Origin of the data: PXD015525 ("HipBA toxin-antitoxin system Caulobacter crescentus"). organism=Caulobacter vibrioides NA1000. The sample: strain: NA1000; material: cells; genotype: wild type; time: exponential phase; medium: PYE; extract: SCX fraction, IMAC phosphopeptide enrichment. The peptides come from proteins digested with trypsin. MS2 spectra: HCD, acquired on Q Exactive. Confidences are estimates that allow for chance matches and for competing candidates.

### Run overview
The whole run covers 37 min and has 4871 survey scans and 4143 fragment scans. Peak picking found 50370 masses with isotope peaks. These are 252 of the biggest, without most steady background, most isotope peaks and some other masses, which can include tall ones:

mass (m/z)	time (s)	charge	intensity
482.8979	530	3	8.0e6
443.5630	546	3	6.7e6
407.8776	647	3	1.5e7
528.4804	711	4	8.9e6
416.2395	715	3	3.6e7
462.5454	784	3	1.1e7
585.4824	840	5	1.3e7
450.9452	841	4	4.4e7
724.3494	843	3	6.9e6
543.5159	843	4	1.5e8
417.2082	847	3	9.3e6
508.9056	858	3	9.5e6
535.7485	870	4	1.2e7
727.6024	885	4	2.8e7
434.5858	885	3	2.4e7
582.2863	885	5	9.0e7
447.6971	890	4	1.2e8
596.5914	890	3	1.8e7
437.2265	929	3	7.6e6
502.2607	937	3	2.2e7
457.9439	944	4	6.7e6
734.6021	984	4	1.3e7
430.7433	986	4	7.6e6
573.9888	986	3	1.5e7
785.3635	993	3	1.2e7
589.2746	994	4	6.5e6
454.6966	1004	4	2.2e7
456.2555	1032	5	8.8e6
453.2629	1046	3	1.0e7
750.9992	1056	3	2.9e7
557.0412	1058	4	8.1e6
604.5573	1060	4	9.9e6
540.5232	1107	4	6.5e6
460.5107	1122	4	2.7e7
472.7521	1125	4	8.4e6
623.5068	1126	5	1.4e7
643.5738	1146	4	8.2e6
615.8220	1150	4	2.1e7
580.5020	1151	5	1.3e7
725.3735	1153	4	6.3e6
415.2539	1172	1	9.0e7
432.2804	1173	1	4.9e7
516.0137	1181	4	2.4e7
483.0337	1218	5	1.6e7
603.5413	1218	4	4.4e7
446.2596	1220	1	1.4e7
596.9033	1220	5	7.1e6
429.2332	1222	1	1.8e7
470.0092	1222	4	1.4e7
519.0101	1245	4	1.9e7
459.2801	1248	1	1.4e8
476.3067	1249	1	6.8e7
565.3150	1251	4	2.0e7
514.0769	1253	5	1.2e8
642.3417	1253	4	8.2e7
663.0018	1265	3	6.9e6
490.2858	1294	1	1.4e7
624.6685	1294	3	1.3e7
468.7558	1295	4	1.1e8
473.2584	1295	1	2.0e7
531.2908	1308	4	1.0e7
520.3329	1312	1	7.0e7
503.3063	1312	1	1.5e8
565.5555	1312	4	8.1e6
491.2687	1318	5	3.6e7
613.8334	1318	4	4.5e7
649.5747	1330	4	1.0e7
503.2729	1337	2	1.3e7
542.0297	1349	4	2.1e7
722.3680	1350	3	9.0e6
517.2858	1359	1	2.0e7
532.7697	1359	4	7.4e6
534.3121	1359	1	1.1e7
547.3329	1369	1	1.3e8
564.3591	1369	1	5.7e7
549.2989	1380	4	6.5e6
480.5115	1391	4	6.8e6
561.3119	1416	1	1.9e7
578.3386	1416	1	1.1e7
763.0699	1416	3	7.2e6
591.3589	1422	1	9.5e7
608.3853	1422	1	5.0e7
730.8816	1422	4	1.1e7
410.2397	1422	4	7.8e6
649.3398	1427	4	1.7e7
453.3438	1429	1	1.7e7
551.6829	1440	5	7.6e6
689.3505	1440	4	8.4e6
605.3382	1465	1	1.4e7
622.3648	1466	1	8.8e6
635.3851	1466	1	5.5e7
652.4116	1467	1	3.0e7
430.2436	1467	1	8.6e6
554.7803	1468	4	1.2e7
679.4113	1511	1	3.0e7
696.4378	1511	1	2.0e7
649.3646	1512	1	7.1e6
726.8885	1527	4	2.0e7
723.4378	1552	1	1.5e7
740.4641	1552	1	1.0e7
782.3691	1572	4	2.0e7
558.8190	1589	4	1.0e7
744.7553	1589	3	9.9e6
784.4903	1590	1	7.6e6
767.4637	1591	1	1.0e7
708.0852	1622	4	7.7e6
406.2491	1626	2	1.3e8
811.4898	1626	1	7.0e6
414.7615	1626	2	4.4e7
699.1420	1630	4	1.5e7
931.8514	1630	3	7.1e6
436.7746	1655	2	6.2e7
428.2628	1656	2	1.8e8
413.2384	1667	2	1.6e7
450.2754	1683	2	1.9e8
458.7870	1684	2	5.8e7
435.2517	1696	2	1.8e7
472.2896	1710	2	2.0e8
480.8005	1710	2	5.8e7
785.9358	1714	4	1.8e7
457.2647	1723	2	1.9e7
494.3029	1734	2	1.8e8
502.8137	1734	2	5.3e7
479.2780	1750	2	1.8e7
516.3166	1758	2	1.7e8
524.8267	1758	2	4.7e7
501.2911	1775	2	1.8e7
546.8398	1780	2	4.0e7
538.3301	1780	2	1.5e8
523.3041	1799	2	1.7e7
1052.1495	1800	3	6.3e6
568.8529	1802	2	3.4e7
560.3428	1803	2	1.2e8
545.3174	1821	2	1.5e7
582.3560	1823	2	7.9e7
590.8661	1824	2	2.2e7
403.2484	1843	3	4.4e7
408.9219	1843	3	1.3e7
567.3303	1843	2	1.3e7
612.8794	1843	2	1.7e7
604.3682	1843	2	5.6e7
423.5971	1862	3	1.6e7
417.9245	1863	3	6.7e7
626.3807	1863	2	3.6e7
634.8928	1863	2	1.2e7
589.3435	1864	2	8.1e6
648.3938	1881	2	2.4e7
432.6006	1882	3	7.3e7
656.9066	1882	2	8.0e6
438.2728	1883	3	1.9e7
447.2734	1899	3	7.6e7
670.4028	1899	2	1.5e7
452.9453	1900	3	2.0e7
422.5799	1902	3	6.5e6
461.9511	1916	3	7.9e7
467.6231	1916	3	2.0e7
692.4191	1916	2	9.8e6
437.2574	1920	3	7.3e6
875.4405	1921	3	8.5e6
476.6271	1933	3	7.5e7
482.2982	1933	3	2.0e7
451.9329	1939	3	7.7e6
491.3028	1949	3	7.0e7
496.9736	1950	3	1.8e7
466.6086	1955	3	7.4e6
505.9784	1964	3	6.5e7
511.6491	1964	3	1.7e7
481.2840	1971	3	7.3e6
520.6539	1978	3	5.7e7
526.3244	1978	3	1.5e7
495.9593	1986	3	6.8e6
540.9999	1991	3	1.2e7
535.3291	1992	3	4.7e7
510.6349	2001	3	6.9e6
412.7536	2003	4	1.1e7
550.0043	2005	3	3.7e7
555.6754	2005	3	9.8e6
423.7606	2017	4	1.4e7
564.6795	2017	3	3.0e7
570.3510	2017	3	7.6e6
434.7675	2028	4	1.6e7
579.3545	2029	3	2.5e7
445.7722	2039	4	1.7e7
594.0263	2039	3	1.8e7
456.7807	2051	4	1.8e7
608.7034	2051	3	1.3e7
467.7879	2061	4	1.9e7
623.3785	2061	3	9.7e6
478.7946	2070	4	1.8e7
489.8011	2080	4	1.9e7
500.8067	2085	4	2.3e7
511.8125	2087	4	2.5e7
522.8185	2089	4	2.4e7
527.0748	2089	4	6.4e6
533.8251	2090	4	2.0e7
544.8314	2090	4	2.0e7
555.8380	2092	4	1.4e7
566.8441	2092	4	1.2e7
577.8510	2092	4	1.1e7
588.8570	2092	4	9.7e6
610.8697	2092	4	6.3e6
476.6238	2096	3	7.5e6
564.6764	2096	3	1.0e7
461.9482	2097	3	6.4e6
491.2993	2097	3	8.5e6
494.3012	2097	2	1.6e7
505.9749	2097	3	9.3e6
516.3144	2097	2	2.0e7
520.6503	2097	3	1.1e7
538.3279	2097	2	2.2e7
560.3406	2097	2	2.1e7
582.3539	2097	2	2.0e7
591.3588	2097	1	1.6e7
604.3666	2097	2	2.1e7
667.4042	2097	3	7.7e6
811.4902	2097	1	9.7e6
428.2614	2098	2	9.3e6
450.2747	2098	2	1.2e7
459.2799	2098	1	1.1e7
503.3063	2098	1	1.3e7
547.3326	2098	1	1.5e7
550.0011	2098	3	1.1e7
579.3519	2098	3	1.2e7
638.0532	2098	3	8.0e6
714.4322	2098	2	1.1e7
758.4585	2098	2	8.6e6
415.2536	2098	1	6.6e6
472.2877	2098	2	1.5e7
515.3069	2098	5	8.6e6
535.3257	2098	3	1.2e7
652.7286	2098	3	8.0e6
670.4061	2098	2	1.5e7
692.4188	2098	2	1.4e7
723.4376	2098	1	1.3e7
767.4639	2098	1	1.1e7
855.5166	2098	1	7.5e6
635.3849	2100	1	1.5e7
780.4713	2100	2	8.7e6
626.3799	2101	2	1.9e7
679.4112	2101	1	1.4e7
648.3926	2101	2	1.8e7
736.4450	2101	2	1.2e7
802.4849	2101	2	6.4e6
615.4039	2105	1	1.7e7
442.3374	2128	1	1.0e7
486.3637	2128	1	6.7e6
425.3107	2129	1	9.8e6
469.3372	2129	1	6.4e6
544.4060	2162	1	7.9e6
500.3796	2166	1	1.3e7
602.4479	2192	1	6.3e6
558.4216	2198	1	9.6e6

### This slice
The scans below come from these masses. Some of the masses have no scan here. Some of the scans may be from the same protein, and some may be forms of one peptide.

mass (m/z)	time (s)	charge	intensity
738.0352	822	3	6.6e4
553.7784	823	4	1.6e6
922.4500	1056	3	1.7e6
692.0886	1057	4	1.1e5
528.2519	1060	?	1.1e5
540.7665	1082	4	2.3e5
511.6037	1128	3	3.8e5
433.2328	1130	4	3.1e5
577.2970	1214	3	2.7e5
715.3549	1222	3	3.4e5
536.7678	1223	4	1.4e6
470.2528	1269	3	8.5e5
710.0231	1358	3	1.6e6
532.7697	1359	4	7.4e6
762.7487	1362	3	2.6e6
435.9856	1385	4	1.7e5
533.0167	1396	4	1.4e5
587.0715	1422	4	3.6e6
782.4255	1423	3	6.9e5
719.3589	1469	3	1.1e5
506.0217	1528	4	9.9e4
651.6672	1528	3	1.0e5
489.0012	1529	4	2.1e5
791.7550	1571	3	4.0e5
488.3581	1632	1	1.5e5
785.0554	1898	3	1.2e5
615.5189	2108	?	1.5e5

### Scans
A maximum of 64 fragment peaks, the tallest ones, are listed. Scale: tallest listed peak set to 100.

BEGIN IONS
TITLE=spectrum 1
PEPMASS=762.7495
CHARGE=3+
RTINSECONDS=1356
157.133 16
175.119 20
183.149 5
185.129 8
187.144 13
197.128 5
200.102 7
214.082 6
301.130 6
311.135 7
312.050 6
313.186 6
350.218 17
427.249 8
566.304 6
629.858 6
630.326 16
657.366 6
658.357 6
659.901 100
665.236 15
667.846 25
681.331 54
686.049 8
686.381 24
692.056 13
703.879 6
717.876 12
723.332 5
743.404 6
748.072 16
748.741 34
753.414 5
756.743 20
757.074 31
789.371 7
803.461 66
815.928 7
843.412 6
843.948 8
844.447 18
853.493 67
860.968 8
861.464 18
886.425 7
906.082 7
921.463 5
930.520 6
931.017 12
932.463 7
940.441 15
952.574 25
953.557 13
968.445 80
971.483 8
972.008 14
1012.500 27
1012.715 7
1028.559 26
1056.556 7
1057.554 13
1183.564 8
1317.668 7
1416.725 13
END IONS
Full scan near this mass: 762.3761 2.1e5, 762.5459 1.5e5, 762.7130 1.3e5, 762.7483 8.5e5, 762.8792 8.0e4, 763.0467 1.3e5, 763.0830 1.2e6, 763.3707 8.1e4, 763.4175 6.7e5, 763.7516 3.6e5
Annotated peaks:
mz,ion
175.119,y1
657.366,y7
853.493,y9
427.249,y9^2
659.901,y13^2
803.461,y16^2
860.968,y17^2
214.082,b2
311.135,b3
566.304,b5
681.331,b6
968.445,b9
667.846,b12^2
843.948,b16^2
1056.556,b21^2
930.520,y18-NH3^2
1028.559,y20-NH3^2
1317.668,b12-NH3
1416.725,b13-NH3
756.743,precursor-H2O^3
757.074,precursor-NH3^3
197.128,int(PV)
931.017,y18-NH3^2+i
Best match: (+27.99)-GQPVRDTGEPIRVPVGPGTLGR
Assignment confidence: 35%
Runners-up: -
Source protein: ATP synthase subunit beta (atpD, Q9A2V9), if the peptide is right

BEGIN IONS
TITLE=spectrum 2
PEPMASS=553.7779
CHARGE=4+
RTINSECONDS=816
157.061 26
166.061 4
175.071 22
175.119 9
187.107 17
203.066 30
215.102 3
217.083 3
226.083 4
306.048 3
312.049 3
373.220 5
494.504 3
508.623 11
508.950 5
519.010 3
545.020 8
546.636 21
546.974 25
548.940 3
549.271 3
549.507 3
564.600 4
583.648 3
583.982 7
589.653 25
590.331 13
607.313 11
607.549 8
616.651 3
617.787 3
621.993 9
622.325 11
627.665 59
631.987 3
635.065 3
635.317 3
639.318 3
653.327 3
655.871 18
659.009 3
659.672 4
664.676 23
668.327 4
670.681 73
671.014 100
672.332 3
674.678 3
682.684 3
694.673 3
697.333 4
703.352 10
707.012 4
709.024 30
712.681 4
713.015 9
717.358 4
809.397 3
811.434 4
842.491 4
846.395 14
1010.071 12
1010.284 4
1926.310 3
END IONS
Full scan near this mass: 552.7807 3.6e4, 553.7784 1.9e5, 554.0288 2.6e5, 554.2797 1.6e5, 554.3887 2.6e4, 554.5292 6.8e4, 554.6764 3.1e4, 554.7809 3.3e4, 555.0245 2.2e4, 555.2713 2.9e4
Annotated peaks:
mz,ion
175.119,y1
373.220,y6^2
842.491,y7
655.871,y12^2
508.623,y14^3
546.636,y15^3
589.653,y16^3
627.665,y17^3
670.681,y18^3
709.024,y19^3
203.066,b2
175.071,a2
549.271,precursor-H2O^4
546.974,y15^3+i
671.014,y18^3+i
Best match: SDENENGRPGGRTPMTLKPR
Assignment confidence: 99%
Runners-up: -
Source protein: Translation initiation factor IF-2 (infB, Q9AC25)

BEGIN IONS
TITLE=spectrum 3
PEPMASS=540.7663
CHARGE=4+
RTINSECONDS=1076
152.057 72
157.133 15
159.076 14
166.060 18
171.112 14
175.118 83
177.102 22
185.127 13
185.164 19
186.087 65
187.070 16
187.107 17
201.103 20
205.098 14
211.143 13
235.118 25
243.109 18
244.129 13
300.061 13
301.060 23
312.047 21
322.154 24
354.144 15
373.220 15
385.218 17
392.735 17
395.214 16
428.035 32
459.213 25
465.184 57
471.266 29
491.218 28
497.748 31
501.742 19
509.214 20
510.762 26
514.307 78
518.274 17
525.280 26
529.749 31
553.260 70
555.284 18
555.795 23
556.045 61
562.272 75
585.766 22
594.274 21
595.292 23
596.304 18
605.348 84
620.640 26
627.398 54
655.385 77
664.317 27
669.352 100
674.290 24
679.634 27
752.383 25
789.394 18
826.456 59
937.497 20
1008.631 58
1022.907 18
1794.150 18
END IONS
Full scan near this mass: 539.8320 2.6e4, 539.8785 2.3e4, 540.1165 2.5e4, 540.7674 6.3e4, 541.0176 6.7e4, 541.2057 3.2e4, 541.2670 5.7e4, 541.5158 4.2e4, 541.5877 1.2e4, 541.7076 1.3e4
Annotated peaks:
mz,ion
175.118,y1
322.154,y2
459.213,y3
669.352,y5
529.749,y9^2
594.274,y10^2
471.266,b5
655.385,b7
385.218,b8^2
826.456,b9
395.214,y3-CH4SO
605.348,y5-CH4SO
752.383,y6-CH4SO
497.748,y9-CH4SO^2
562.272,y10-CH4SO^2
585.766,y10-NH3^2
525.280,b6-NH3
664.317,b14-NH3^2
627.398,a7
243.109,int(GGQ)
244.129,int(SGV)
Best match: ARSGVAINGFEGGQM(+15.99)PLHM(+15.99)R
Assignment confidence: 99%
Runners-up: -
Source protein: Large ribosomal subunit protein uL15 (rplO, B8H4F3)

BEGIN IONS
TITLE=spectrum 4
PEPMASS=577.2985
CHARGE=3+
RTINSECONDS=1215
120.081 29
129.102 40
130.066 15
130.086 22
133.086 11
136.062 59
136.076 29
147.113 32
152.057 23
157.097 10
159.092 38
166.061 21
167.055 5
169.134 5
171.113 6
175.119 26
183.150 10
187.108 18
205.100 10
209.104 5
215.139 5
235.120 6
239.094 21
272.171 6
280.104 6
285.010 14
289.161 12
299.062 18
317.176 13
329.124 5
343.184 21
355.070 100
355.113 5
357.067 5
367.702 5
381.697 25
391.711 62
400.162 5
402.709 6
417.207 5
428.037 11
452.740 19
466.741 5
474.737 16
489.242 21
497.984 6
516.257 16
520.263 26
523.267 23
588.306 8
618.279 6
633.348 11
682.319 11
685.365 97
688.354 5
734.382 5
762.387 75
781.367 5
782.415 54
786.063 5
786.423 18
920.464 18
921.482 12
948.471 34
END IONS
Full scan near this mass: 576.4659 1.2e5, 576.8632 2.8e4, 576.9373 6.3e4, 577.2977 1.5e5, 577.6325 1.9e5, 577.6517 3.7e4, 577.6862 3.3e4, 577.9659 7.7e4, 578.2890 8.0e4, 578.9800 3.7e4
Annotated peaks:
mz,ion
175.119,y1
289.161,y2
489.242,y4
588.306,y5
685.365,y6
343.184,y6^2
782.415,y7
391.711,y7^2
520.263,b4
633.348,b5
317.176,b5^2
762.387,b6
381.697,b6^2
948.471,b7
474.737,b7^2
523.267,b8^2
171.113,int(VA)
159.092,immonium W
Best match: RPEHLEWPPVAENR
Assignment confidence: 99%
Runners-up: -
Source protein: Family 67 glycosyl hydrolase protein (CCNA_00578, A0A0H3C783)

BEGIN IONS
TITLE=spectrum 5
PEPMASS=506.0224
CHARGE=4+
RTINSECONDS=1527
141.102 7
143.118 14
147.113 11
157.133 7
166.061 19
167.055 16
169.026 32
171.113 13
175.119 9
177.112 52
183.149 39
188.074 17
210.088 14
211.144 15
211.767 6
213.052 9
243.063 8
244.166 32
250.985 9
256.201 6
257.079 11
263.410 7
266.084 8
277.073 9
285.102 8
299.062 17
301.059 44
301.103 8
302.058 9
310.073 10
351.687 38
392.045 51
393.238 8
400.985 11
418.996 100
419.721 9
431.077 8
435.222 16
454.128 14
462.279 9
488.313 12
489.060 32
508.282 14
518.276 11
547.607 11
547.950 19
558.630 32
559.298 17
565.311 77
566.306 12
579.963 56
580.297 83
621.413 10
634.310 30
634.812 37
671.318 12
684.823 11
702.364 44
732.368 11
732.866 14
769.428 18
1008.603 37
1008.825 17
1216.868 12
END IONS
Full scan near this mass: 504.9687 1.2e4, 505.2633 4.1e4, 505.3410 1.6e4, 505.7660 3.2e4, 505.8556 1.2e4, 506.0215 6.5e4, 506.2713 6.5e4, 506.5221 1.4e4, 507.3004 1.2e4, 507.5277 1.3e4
Annotated peaks:
mz,ion
175.119,y1
508.282,y4
565.311,y5
702.364,y6
351.687,y6^2
634.310,y11^2
547.607,y14^3
579.963,y15^3
435.222,y15^4
171.113,b2
559.298,b10-H2O^2
143.118,a2
256.201,a3
580.297,y15^3+i
634.812,y11^2+i
Best match: LGIPLLM(+15.99)HDEALHGYVAR
Assignment confidence: 90%
Runners-up: -
Source protein: beta-glucosidase (CCNA_03149, A0A0H3CBJ4)

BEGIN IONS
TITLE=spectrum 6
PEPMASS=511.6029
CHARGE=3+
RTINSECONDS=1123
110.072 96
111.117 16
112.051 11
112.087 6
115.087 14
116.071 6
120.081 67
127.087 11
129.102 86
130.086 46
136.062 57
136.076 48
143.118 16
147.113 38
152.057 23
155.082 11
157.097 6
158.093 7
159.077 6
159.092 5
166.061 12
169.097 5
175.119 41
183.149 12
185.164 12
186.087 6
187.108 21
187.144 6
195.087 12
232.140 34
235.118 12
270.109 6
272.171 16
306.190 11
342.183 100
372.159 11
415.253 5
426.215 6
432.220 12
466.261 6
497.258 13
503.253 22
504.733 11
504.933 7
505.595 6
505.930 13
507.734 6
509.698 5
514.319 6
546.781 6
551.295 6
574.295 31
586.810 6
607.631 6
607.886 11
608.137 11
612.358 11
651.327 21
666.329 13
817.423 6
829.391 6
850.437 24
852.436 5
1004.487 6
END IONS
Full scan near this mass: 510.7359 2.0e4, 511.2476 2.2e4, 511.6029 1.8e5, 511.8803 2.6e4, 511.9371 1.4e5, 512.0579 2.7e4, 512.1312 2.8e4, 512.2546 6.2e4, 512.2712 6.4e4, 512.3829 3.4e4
Annotated peaks:
mz,ion
175.119,y1
232.140,y2
432.220,y4
503.253,y5
574.295,y6
850.437,y8
342.183,b6^2
551.295,b10^2
586.810,b11^2
651.327,b12^2
158.093,y1-NH3
1004.487,y10-H2O
666.329,b6-NH3
829.391,b7-NH3
505.595,precursor-H2O^3
505.930,precursor-NH3^3
270.109,int(PGD)
112.087,immonium R-NH3
136.076,immonium Y
Best match: RRTPGDYIAAAEGR
Assignment confidence: 99%
Runners-up: -
Source protein: Riboflavin biosynthesis protein RibD (CCNA_00929, A0A0H3C5Y7)

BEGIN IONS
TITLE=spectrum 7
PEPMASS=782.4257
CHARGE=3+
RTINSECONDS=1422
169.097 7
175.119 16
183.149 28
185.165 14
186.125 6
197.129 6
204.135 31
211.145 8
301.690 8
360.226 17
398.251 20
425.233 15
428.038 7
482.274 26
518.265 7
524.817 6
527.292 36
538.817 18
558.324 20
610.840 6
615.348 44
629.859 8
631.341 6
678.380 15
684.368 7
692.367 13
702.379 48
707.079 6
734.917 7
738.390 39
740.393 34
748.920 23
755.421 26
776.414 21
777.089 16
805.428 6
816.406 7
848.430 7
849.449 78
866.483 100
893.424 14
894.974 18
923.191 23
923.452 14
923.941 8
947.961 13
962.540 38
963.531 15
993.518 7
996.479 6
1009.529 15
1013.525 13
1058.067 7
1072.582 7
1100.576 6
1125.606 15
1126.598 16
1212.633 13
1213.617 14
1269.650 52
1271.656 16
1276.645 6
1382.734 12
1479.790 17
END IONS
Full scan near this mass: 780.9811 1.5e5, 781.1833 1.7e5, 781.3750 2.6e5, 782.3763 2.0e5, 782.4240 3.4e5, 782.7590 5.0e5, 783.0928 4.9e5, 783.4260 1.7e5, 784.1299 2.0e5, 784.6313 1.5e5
Annotated peaks:
mz,ion
204.135,y2
360.226,y4
558.324,y6
615.348,y7
702.379,y8
849.449,y9
425.233,y9^2
962.540,y10
1125.606,y11
1212.633,y12
1269.650,y13
1382.734,y14
1479.790,y15
740.393,y15^2
398.251,b4
527.292,b5
738.390,b7
866.483,b8
963.531,b9
482.274,b9^2
538.817,b10^2
610.840,b12^2
692.367,b13^2
748.920,b14^2
993.518,b19^2
186.125,y2-H2O
684.368,y8-H2O
1100.576,y21-NH3^2
1013.525,b20-NH3^2
776.414,precursor-H2O^3
183.149,int(PI-CO)
211.145,int(PI)
518.265,int(PIGSY)
Best match: AGLREPNKPIGSYLFSGPTGVGK
Assignment confidence: 99%
Runners-up: -
Source protein: ATP-dependent clp protease ATP-binding subunit ClpA (clpA, A0A0H3C9D6)

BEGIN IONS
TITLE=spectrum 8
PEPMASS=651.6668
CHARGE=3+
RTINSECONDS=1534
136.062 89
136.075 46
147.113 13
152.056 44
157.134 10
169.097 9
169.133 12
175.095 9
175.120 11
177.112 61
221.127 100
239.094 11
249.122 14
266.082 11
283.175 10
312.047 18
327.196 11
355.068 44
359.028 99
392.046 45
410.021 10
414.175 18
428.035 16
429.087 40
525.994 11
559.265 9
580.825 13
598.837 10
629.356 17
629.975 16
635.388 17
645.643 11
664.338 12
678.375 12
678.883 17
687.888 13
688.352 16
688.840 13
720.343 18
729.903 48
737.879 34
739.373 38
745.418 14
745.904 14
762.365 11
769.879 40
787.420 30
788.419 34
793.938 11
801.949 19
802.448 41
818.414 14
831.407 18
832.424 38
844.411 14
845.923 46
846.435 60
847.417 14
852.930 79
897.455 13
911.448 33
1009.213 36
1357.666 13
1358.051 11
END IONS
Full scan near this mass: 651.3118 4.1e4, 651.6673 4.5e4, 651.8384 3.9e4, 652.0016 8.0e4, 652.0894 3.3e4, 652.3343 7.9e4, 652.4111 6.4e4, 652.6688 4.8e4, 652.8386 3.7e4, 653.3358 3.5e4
Annotated peaks:
mz,ion
729.903,y13^2
787.420,y14^2
852.930,y15^2
249.122,b2
845.923,b15^2
911.448,b16^2
844.411,y15-NH3^2
221.127,a2
Best match: TFMDGHRPPDRVIPAML
Assignment confidence: 90%
Runners-up: -
Source protein: Gluconate 2-dehydrogenase/glyoxylate reductase/hydroxypyruvate reductase (CCNA_03838, A0A0H3CE75)

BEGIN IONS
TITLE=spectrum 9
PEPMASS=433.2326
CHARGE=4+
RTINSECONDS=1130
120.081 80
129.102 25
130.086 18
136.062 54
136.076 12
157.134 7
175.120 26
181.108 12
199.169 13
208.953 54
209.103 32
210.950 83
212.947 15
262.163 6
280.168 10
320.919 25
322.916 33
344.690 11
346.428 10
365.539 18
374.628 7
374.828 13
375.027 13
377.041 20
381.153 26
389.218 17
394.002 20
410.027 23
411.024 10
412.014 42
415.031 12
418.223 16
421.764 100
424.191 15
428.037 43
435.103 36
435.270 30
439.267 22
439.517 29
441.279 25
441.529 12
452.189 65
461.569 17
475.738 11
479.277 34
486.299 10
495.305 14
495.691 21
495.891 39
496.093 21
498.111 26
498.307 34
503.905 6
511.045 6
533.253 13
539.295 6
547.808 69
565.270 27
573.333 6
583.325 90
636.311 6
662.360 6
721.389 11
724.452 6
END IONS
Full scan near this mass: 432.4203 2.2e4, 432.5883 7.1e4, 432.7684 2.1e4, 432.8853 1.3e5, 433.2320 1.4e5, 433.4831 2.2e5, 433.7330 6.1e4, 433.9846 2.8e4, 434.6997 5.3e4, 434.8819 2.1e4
Annotated peaks:
mz,ion
175.120,y1
486.299,y4
573.333,y5
421.764,y7^2
479.277,y8^2
547.808,y9^2
365.539,y9^3
583.325,y10^2
389.218,y10^3
209.103,b2
381.153,b4
452.189,b5
565.270,b6
636.311,b7
539.295,y9-NH3^2
181.108,a2
424.191,a5
Best match: HAGDAIAHDLRSPLTR
Assignment confidence: 99%
Runners-up: -
Source protein: histidine kinase (CCNA_02842, A0A0H3CAU7)

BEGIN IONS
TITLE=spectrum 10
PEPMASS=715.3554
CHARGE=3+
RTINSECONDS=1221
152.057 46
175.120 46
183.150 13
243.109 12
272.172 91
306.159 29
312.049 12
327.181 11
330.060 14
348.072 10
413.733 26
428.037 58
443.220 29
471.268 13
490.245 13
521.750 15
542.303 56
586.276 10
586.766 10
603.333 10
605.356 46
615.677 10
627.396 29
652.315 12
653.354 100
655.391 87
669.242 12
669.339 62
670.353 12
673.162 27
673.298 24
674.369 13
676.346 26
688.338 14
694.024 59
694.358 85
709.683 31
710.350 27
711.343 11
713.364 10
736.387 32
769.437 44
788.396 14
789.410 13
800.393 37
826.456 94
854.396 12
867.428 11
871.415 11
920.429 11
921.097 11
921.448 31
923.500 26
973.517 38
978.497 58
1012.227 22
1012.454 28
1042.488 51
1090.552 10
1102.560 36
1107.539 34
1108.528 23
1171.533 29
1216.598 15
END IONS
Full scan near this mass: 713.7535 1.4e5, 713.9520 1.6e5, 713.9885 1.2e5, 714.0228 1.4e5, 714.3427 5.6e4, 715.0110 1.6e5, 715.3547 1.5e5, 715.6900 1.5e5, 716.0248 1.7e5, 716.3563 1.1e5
Relative to scan 3, the neutral mass is about 15.99 Da lighter. Shared peaks include scan 3's b5, b7, b9 and y1. Shifted by that mass, divided by the ion's charge: that scan's y2 to 306.159, y3 to 443.220, y5 to 653.354, y9^2 to 521.750, y10^2 to 586.276.
Annotated peaks:
mz,ion
175.120,y1
306.159,y2
443.220,y3
653.354,y5
327.181,y5^2
800.393,y6
1042.488,y9
521.750,y9^2
1171.533,y10
586.276,y10^2
471.268,b5
542.303,b6
655.391,b7
769.437,b8
826.456,b9
413.733,b9^2
973.517,b10
1102.560,b11
1216.598,b13
736.387,y6-CH4SO
978.497,y9-CH4SO
1107.539,y10-CH4SO
627.396,a7
694.024,precursor-CH4SO^3
709.683,precursor-NH3^3
243.109,int(GGQ)
694.358,precursor-CH4SO^3+i
Best match: ARSGVAINGFEGGQM(+15.99)PLHMR
Assignment confidence: 99%
Runners-up: -
Source protein: Large ribosomal subunit protein uL15 (rplO, B8H4F3)

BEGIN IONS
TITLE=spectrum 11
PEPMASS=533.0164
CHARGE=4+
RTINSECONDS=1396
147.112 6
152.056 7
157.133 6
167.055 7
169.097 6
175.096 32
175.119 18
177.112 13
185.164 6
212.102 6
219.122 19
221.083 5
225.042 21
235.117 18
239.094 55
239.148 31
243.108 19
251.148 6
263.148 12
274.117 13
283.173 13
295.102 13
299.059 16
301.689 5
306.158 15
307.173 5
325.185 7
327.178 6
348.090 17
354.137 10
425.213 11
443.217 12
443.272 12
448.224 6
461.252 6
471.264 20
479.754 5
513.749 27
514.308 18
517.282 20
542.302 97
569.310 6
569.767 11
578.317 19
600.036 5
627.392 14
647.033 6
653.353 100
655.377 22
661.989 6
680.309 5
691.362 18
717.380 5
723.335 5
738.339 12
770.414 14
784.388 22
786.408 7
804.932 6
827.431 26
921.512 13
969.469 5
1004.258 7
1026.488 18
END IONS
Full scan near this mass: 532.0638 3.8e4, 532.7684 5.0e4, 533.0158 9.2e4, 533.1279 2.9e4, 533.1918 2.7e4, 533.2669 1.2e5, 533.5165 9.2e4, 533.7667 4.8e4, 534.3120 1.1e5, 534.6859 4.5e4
Relative to scan 10, the neutral mass is about 15.01 Da lighter. The peaks in common include that scan's b5, b6, b7, y1, y2, y3, y5 and y5^2.
Annotated peaks:
mz,ion
175.119,y1
306.158,y2
443.217,y3
653.353,y5
327.178,y5^2
784.388,y6
969.469,y8
1026.488,y9
513.749,y9^2
680.309,y12^2
471.264,b5
542.302,b6
655.377,b7
770.414,b8
827.431,b9
448.224,y7-NH3^2
569.767,y10-NH3^2
443.272,a5
514.308,a6
627.392,a7
243.108,int(GGQ)
251.148,int(LH)
Best match: ARSGVAIN(+0.98)GFEGGQMPLHMR
Assignment confidence: 90%
Runners-up: -
Source protein: Large ribosomal subunit protein uL15 (rplO, B8H4F3)

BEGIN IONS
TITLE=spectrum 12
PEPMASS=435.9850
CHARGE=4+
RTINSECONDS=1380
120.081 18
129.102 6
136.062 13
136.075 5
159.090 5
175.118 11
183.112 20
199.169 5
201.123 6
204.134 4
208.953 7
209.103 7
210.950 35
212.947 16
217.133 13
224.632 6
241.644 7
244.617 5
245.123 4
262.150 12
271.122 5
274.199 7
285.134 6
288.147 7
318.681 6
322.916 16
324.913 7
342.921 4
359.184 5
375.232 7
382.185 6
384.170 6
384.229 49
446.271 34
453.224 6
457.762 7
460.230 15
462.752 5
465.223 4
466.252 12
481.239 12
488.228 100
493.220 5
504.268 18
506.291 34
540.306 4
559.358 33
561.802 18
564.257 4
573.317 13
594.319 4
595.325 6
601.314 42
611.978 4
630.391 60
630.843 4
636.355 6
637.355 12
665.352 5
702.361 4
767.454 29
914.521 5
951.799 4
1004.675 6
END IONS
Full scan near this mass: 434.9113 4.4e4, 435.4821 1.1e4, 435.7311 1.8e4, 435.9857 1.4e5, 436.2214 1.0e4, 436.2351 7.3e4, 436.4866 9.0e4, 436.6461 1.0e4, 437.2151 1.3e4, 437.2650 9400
Annotated peaks:
mz,ion
175.118,y1
262.150,y2
375.232,y3
446.271,y4
559.358,y5
630.391,y6
767.454,y7
384.229,y7^2
914.521,y8
457.762,y8^2
506.291,y9^2
288.147,b2
359.184,b3
488.228,b4
244.617,b4^2
601.314,b5
245.123,y2-NH3
561.802,y10-H2O^2
271.122,b2-NH3
460.230,a4
573.317,a5
183.112,int(IS-H2O)
201.123,int(IS)
209.103,int(HA)
285.134,int(FH)
382.185,int(PFH)
453.224,int(PFHA)
120.081,immonium F
Best match: MRAEIEPFHAIAISR
Assignment confidence: 99%
Runners-up: -
Source protein: Aminotransferase (CCNA_02539, A0A0H3CCD5)

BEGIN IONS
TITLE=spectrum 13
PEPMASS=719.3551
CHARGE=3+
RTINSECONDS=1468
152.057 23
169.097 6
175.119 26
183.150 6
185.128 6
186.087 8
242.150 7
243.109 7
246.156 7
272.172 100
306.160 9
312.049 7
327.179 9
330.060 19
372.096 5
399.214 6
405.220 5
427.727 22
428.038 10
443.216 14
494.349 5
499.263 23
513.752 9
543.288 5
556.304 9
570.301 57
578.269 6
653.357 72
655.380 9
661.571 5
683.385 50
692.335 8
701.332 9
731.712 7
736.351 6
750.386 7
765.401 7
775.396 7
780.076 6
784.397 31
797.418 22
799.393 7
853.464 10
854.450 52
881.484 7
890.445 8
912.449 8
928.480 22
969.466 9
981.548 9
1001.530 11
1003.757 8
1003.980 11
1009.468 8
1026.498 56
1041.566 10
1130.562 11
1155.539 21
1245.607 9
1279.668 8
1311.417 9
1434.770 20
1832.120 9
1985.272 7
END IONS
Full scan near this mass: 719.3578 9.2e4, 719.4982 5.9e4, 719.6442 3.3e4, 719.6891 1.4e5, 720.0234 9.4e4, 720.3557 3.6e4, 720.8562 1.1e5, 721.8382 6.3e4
Relative to scan 10, this peptide measures about 12.00 Da heavier. Recurring here: scan 10's y1, y2, y3, y5 and y5^2.
Annotated peaks:
mz,ion
175.119,y1
306.160,y2
443.216,y3
556.304,y4
653.357,y5
327.179,y5^2
784.397,y6
912.449,y7
969.466,y8
1026.498,y9
513.752,y9^2
1155.539,y10
578.269,y10^2
499.263,b5
570.301,b6
683.385,b7
797.418,b8
399.214,b8^2
854.450,b9
427.727,b9^2
1001.530,b10
1130.562,b11
1009.468,y9-NH3
185.128,int(AI)
186.087,int(GQ)
243.109,int(GGQ)
Best match: (+27.99)-ARSGVAINGFEGGQMPLHMR
Assignment confidence: 80%
Runners-up: -
Source protein: Large ribosomal subunit protein uL15 (rplO, B8H4F3), if the peptide is right

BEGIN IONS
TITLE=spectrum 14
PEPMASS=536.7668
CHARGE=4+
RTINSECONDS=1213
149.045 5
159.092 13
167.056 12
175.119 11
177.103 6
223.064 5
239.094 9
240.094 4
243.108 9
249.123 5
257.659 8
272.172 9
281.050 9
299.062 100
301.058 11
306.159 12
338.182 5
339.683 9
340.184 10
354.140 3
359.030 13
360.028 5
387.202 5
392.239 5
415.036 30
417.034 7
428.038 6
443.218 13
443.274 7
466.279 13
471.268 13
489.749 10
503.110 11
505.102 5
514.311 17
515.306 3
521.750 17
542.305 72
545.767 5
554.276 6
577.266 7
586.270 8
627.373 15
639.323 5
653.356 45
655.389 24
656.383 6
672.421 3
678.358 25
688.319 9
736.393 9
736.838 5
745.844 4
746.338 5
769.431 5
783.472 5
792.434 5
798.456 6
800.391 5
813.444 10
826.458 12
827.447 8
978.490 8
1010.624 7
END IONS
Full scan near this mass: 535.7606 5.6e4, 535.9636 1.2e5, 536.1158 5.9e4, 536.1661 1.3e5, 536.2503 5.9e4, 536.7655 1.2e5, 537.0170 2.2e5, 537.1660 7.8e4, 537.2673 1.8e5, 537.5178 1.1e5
The same neutral mass as scan 10, at another charge and at about the same time. Recurring here: scan 10's b9, y1, y2, y3, y5, y6, y9^2 and y10^2.
Annotated peaks:
mz,ion
175.119,y1
306.159,y2
443.218,y3
653.356,y5
800.391,y6
521.750,y9^2
586.270,y10^2
688.319,y12^2
471.268,b5
542.305,b6
655.389,b7
769.431,b8
826.458,b9
736.393,y6-CH4SO
978.490,y9-CH4SO
489.749,y9-CH4SO^2
554.276,y10-CH4SO^2
577.266,y10-H2O^2
443.274,a5
514.311,a6
798.456,a9
243.108,int(GGQ)
Best match: ARSGVAINGFEGGQM(+15.99)PLHMR
Assignment confidence: 99%
Runners-up: -
Source protein: Large ribosomal subunit protein uL15 (rplO, B8H4F3)

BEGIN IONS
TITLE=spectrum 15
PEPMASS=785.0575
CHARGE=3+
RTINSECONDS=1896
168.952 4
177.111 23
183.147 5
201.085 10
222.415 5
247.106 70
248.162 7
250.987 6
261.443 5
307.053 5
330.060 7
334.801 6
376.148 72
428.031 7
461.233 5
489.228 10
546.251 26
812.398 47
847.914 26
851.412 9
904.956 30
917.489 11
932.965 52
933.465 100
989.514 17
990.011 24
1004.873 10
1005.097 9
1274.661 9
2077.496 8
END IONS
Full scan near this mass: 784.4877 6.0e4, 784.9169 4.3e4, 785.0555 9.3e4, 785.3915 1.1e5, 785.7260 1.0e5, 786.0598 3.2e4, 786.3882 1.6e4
Annotated peaks:
mz,ion
248.162,y2
812.398,y14^2
847.914,y15^2
932.965,y17^2
989.514,y18^2
247.106,b2
376.148,b3
489.228,b4
546.251,b5
201.085,int(AE)
933.465,y17^2+i
990.011,y18^2+i
Best match: (+27.99)-FAEIGLAPVGDRFEHGFSFTK
Assignment confidence: 40%
Runners-up: -
Source protein: Aminopeptidase (CCNA_02588, A0A0H3CB14), if the peptide is right

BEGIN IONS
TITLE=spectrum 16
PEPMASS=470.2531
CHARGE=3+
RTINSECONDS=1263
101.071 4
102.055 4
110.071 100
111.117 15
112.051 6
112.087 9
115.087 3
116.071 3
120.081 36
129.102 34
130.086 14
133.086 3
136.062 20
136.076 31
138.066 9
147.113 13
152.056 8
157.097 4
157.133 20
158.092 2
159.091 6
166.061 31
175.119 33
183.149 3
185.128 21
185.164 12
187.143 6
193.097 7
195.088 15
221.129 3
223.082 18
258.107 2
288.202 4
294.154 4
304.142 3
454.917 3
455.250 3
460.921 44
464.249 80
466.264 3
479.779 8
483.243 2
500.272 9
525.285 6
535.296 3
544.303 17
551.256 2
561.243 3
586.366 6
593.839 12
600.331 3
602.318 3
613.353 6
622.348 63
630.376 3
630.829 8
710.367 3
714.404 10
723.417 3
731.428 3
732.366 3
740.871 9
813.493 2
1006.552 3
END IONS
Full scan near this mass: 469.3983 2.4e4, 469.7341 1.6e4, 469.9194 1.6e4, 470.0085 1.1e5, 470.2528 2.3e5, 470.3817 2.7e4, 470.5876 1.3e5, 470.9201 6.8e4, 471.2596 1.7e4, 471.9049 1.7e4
Annotated peaks:
mz,ion
175.119,y1
630.376,y4
731.428,y5
479.779,y7^2
544.303,y8^2
593.839,y9^2
622.348,y10^2
166.061,b1
223.082,b2
158.092,y1-NH3
500.272,y3-NH3
613.353,y4-NH3
714.404,y5-NH3
535.296,y8-H2O^2
304.142,b3-H2O
561.243,b5-H2O
138.066,a1
195.088,a2
294.154,a3
464.249,precursor-H2O^3
129.102,int(GV-CO)
157.097,int(GV)
258.107,int(EQ)
101.071,immonium Q
102.055,immonium E
110.071,immonium H
112.087,immonium R-NH3
159.091,immonium W
Best match: (+27.99)-HGVEQVTIWRR
Assignment confidence: 80%
Runners-up: -
Source protein: 2,3-bisphosphoglycerate-dependent phosphoglycerate mutase (gpmA, B8GYN6), if the peptide is right

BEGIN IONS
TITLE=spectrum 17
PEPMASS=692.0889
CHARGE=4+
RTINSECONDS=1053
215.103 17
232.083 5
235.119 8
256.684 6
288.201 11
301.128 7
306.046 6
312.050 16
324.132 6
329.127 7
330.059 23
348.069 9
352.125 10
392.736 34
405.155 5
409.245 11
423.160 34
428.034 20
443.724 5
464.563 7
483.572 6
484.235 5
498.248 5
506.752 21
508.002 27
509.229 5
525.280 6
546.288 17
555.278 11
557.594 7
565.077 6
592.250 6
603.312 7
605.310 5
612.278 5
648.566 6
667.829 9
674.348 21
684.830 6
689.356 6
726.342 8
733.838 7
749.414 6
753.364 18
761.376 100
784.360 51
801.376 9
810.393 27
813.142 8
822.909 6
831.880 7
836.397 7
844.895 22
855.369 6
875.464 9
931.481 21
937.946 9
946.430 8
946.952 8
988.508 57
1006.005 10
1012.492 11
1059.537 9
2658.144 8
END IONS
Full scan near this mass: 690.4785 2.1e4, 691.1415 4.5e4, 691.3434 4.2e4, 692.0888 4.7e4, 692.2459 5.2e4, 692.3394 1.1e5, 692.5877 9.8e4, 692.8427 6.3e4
Annotated peaks:
mz,ion
288.201,y2
546.288,y4
674.348,y5
761.376,y6
931.481,y8
988.508,y9
1059.537,y10
352.125,b3
423.160,b4
1012.492,b10
506.752,b10^2
555.278,b11^2
667.829,b13^2
464.563,b14^3
483.572,b15^3
753.364,b16^2
810.393,b18^2
946.430,b22^2
405.155,b4-H2O
801.376,b18-H2O^2
844.895,b19-H2O^2
324.132,a3
Best match: (+27.99)-HGEAPAPRPAPPQGGGGGSAGGLSQEELR
Assignment confidence: 75%
Runners-up: -
Source protein: Translation initiation factor IF-2 (infB, Q9AC25), if the peptide is right

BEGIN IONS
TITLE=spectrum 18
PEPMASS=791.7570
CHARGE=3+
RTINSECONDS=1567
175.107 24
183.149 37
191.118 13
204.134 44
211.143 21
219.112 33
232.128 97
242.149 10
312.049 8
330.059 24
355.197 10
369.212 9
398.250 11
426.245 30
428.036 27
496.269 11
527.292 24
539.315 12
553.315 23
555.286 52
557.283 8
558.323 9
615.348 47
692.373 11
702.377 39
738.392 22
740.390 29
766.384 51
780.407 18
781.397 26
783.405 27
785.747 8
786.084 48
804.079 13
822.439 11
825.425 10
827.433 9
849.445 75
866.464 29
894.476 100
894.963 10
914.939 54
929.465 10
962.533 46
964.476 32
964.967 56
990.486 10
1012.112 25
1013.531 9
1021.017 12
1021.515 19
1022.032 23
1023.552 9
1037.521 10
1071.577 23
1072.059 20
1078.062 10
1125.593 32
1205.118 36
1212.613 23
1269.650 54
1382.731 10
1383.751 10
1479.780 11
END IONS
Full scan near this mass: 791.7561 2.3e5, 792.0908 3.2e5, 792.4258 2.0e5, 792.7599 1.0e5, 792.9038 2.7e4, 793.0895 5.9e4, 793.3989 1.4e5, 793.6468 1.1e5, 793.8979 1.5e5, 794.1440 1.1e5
Relative to scan 7, this peptide measures about 27.99 Da heavier. The peaks in common include scan 7's y9, y10, y11, y12, y13, y14, y15 and y15^2. Shifted by that mass, divided by the ion's charge: scan 7's b4 to 426.245, b5 to 555.286, b7 to 766.384, b8 to 894.476, b9^2 to 496.269.
Annotated peaks:
mz,ion
204.134,y2
558.323,y6
615.348,y7
702.377,y8
849.445,y9
962.533,y10
1125.593,y11
1212.613,y12
1269.650,y13
1382.731,y14
1479.780,y15
740.390,y15^2
426.245,b4
555.286,b5
766.384,b7
894.476,b8
496.269,b9^2
827.433,b15-H2O^2
242.149,a3
398.250,a4
527.292,a5
738.392,a7
785.747,precursor-H2O^3
786.084,precursor-NH3^3
183.149,int(PI-CO)
211.143,int(PI)
355.197,int(PIGS)
Best match: (+27.99)-AGLREPNKPIGSYLFSGPTGVGK
Assignment confidence: 85%
Runners-up: -
Source protein: ATP-dependent clp protease ATP-binding subunit ClpA (clpA, A0A0H3C9D6)

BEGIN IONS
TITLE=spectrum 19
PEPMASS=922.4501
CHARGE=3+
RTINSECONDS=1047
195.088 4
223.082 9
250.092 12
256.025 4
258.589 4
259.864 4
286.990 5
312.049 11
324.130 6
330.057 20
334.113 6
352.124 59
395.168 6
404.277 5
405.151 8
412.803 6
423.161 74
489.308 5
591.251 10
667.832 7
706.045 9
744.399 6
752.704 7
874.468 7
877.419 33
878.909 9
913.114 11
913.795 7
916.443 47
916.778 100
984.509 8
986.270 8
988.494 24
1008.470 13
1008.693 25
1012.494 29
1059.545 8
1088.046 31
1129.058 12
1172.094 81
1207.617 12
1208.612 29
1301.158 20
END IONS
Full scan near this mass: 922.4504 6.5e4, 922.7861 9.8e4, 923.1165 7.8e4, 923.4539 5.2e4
Annotated peaks:
mz,ion
874.468,y7
988.494,y9
1059.545,y10
877.419,y19^2
1088.046,y23^2
1172.094,y25^2
1207.617,y26^2
223.082,b2
352.124,b3
423.161,b4
591.251,b6
1012.494,b10
667.832,b13^2
334.113,b3-H2O
405.151,b4-H2O
195.088,a2
324.130,a3
395.168,a4
916.443,precursor-H2O^3
916.778,precursor-NH3^3
Best match: (+27.99)-HGEAPAPRPAPPQGGGGGSAGGLSQEELR
Assignment confidence: 40%
Runners-up: -
Source protein: Translation initiation factor IF-2 (infB, Q9AC25), if the peptide is right

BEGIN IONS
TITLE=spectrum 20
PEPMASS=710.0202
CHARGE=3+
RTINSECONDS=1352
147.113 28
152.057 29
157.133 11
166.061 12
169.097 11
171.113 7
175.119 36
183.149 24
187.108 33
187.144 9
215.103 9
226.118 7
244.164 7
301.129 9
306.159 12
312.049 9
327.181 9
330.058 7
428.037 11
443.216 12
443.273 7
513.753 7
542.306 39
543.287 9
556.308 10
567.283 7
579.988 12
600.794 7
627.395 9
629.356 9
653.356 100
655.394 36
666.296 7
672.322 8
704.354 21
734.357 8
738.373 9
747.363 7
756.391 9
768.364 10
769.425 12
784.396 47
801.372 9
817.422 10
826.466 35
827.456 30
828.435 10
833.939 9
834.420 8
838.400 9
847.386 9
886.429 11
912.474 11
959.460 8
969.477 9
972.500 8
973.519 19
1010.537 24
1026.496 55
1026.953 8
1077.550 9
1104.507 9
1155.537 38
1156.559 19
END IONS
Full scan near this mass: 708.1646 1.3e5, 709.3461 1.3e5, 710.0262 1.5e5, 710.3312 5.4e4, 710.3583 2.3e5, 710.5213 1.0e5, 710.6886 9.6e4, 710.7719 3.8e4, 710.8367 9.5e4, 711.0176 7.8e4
Relative to scan 11, the neutral mass is about 1.00 Da lighter. The peaks in common include that scan's y2, y3, y5, y5^2, y6, y8, y9 and y9^2. Moved by the same mass: scan 11's b8 to 769.425.
Annotated peaks:
mz,ion
175.119,y1
306.159,y2
443.216,y3
556.308,y4
653.356,y5
327.181,y5^2
784.396,y6
969.477,y8
1026.496,y9
513.753,y9^2
1155.537,y10
542.306,b6
655.394,b7
769.425,b8
826.466,b9
973.519,b10
834.420,b17-H2O^2
627.395,a7
704.354,precursor-NH3^3
171.113,int(VA)
Best match: ARSGVAINGFEGGQMPLHMR
Assignment confidence: 99%
Runners-up: -
Source protein: Large ribosomal subunit protein uL15 (rplO, B8H4F3)

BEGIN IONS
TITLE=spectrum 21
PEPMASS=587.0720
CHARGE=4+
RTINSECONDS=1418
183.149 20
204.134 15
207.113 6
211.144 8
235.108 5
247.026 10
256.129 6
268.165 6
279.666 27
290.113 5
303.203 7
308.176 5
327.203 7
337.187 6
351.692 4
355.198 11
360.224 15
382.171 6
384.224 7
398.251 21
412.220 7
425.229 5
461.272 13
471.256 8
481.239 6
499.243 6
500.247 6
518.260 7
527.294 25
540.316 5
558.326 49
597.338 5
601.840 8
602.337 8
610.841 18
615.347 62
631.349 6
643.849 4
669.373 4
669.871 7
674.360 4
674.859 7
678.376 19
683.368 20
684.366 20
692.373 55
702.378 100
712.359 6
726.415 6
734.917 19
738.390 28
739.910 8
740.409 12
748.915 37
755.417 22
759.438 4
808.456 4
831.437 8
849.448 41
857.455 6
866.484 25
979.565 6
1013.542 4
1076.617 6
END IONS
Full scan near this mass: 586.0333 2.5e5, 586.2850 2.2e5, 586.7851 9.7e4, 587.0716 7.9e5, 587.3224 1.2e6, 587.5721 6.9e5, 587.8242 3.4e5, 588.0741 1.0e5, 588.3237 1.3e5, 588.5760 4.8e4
Same neutral mass as scan 7, at another charge and at about the same time. Recurring here: that scan's b14^2, y2, y4, y6, y7, y8, y9 and y9^2.
Annotated peaks:
mz,ion
204.134,y2
303.203,y3
360.224,y4
461.272,y5
558.326,y6
279.666,y6^2
615.347,y7
308.176,y7^2
702.378,y8
351.692,y8^2
849.448,y9
425.229,y9^2
398.251,b4
527.294,b5
738.390,b7
866.484,b8
1076.617,b10
610.841,b12^2
692.373,b13^2
748.915,b14^2
540.316,y6-H2O
597.338,y7-H2O
684.366,y8-H2O
831.437,y9-H2O
601.840,b12-H2O^2
683.368,b13-H2O^2
739.910,b14-H2O^2
857.455,b16-NH3^2
183.149,int(PI-CO)
207.113,int(FS-CO)
211.144,int(PI)
235.108,int(FS)
256.129,int(GPT)
268.165,int(PIG)
355.198,int(PIGS)
412.220,int(PTGVG)
518.260,int(PIGSY)
631.349,int(PIGSYL)
602.337,b12-H2O^2+i
740.409,b14-H2O^2+i
Best match: AGLREPNKPIGSYLFSGPTGVGK
Assignment confidence: 99%
Runners-up: -
Source protein: ATP-dependent clp protease ATP-binding subunit ClpA (clpA, A0A0H3C9D6)

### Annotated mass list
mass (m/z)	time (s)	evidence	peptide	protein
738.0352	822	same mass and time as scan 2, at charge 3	SDENENGRPGGRTPMTLKPR	infB
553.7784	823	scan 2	SDENENGRPGGRTPMTLKPR	infB
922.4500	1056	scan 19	(+27.99)-HGEAPAPRPAPPQGGGGGSAGGLSQEELR (only a guess)	infB, if the peptide is right
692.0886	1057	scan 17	(+27.99)-HGEAPAPRPAPPQGGGGGSAGGLSQEELR (uncertain)	infB, if the peptide is right
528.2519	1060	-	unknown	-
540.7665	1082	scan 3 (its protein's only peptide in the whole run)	ARSGVAINGFEGGQM(+15.99)PLHM(+15.99)R	rplO (rests on one peptide)
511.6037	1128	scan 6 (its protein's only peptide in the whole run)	RRTPGDYIAAAEGR	Riboflavin biosynthesis protein RibD (A0A0H3C5Y7) (rests on one peptide)
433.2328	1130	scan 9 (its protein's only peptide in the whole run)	HAGDAIAHDLRSPLTR	histidine kinase (A0A0H3CAU7) (rests on one peptide)
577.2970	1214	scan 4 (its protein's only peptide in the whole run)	RPEHLEWPPVAENR	Family 67 glycosyl hydrolase protein (A0A0H3C783) (rests on one peptide)
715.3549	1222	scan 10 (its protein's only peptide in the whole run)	ARSGVAINGFEGGQM(+15.99)PLHMR	rplO (rests on one peptide)
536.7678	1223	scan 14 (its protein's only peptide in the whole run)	ARSGVAINGFEGGQM(+15.99)PLHMR	rplO (rests on one peptide)
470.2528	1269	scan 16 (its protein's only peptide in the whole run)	(+27.99)-HGVEQVTIWRR (uncertain)	gpmA, if the peptide is right (rests on one peptide)
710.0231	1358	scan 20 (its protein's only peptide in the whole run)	ARSGVAINGFEGGQMPLHMR	rplO (rests on one peptide)
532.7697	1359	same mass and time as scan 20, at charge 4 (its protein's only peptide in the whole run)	ARSGVAINGFEGGQMPLHMR	rplO (rests on one peptide)
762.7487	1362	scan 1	(+27.99)-GQPVRDTGEPIRVPVGPGTLGR (only a guess)	atpD, if the peptide is right
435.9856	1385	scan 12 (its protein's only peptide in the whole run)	MRAEIEPFHAIAISR	Aminotransferase (A0A0H3CCD5) (rests on one peptide)
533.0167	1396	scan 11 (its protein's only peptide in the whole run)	ARSGVAIN(+0.98)GFEGGQMPLHMR	rplO (rests on one peptide)
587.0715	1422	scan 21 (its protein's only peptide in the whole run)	AGLREPNKPIGSYLFSGPTGVGK	clpA (rests on one peptide)
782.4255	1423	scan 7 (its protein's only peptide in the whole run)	AGLREPNKPIGSYLFSGPTGVGK	clpA (rests on one peptide)
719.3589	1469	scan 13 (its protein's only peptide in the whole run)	(+27.99)-ARSGVAINGFEGGQMPLHMR (uncertain)	rplO, if the peptide is right (rests on one peptide)
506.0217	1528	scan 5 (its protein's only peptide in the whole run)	LGIPLLM(+15.99)HDEALHGYVAR	beta-glucosidase (A0A0H3CBJ4) (rests on one peptide)
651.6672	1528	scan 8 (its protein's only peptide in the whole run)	TFMDGHRPPDRVIPAML	Gluconate 2-dehydrogenase/glyoxylate reductase/hydroxypyruvate reductase (A0A0H3CE75) (rests on one peptide)
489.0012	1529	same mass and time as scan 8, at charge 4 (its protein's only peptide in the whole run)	TFMDGHRPPDRVIPAML	Gluconate 2-dehydrogenase/glyoxylate reductase/hydroxypyruvate reductase (A0A0H3CE75) (rests on one peptide)
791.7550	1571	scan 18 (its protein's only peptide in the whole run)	(+27.99)-AGLREPNKPIGSYLFSGPTGVGK	clpA (rests on one peptide)
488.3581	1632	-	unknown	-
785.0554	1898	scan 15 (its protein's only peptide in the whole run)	(+27.99)-FAEIGLAPVGDRFEHGFSFTK (only a guess)	Aminopeptidase (A0A0H3CB14), if the peptide is right (rests on one peptide)
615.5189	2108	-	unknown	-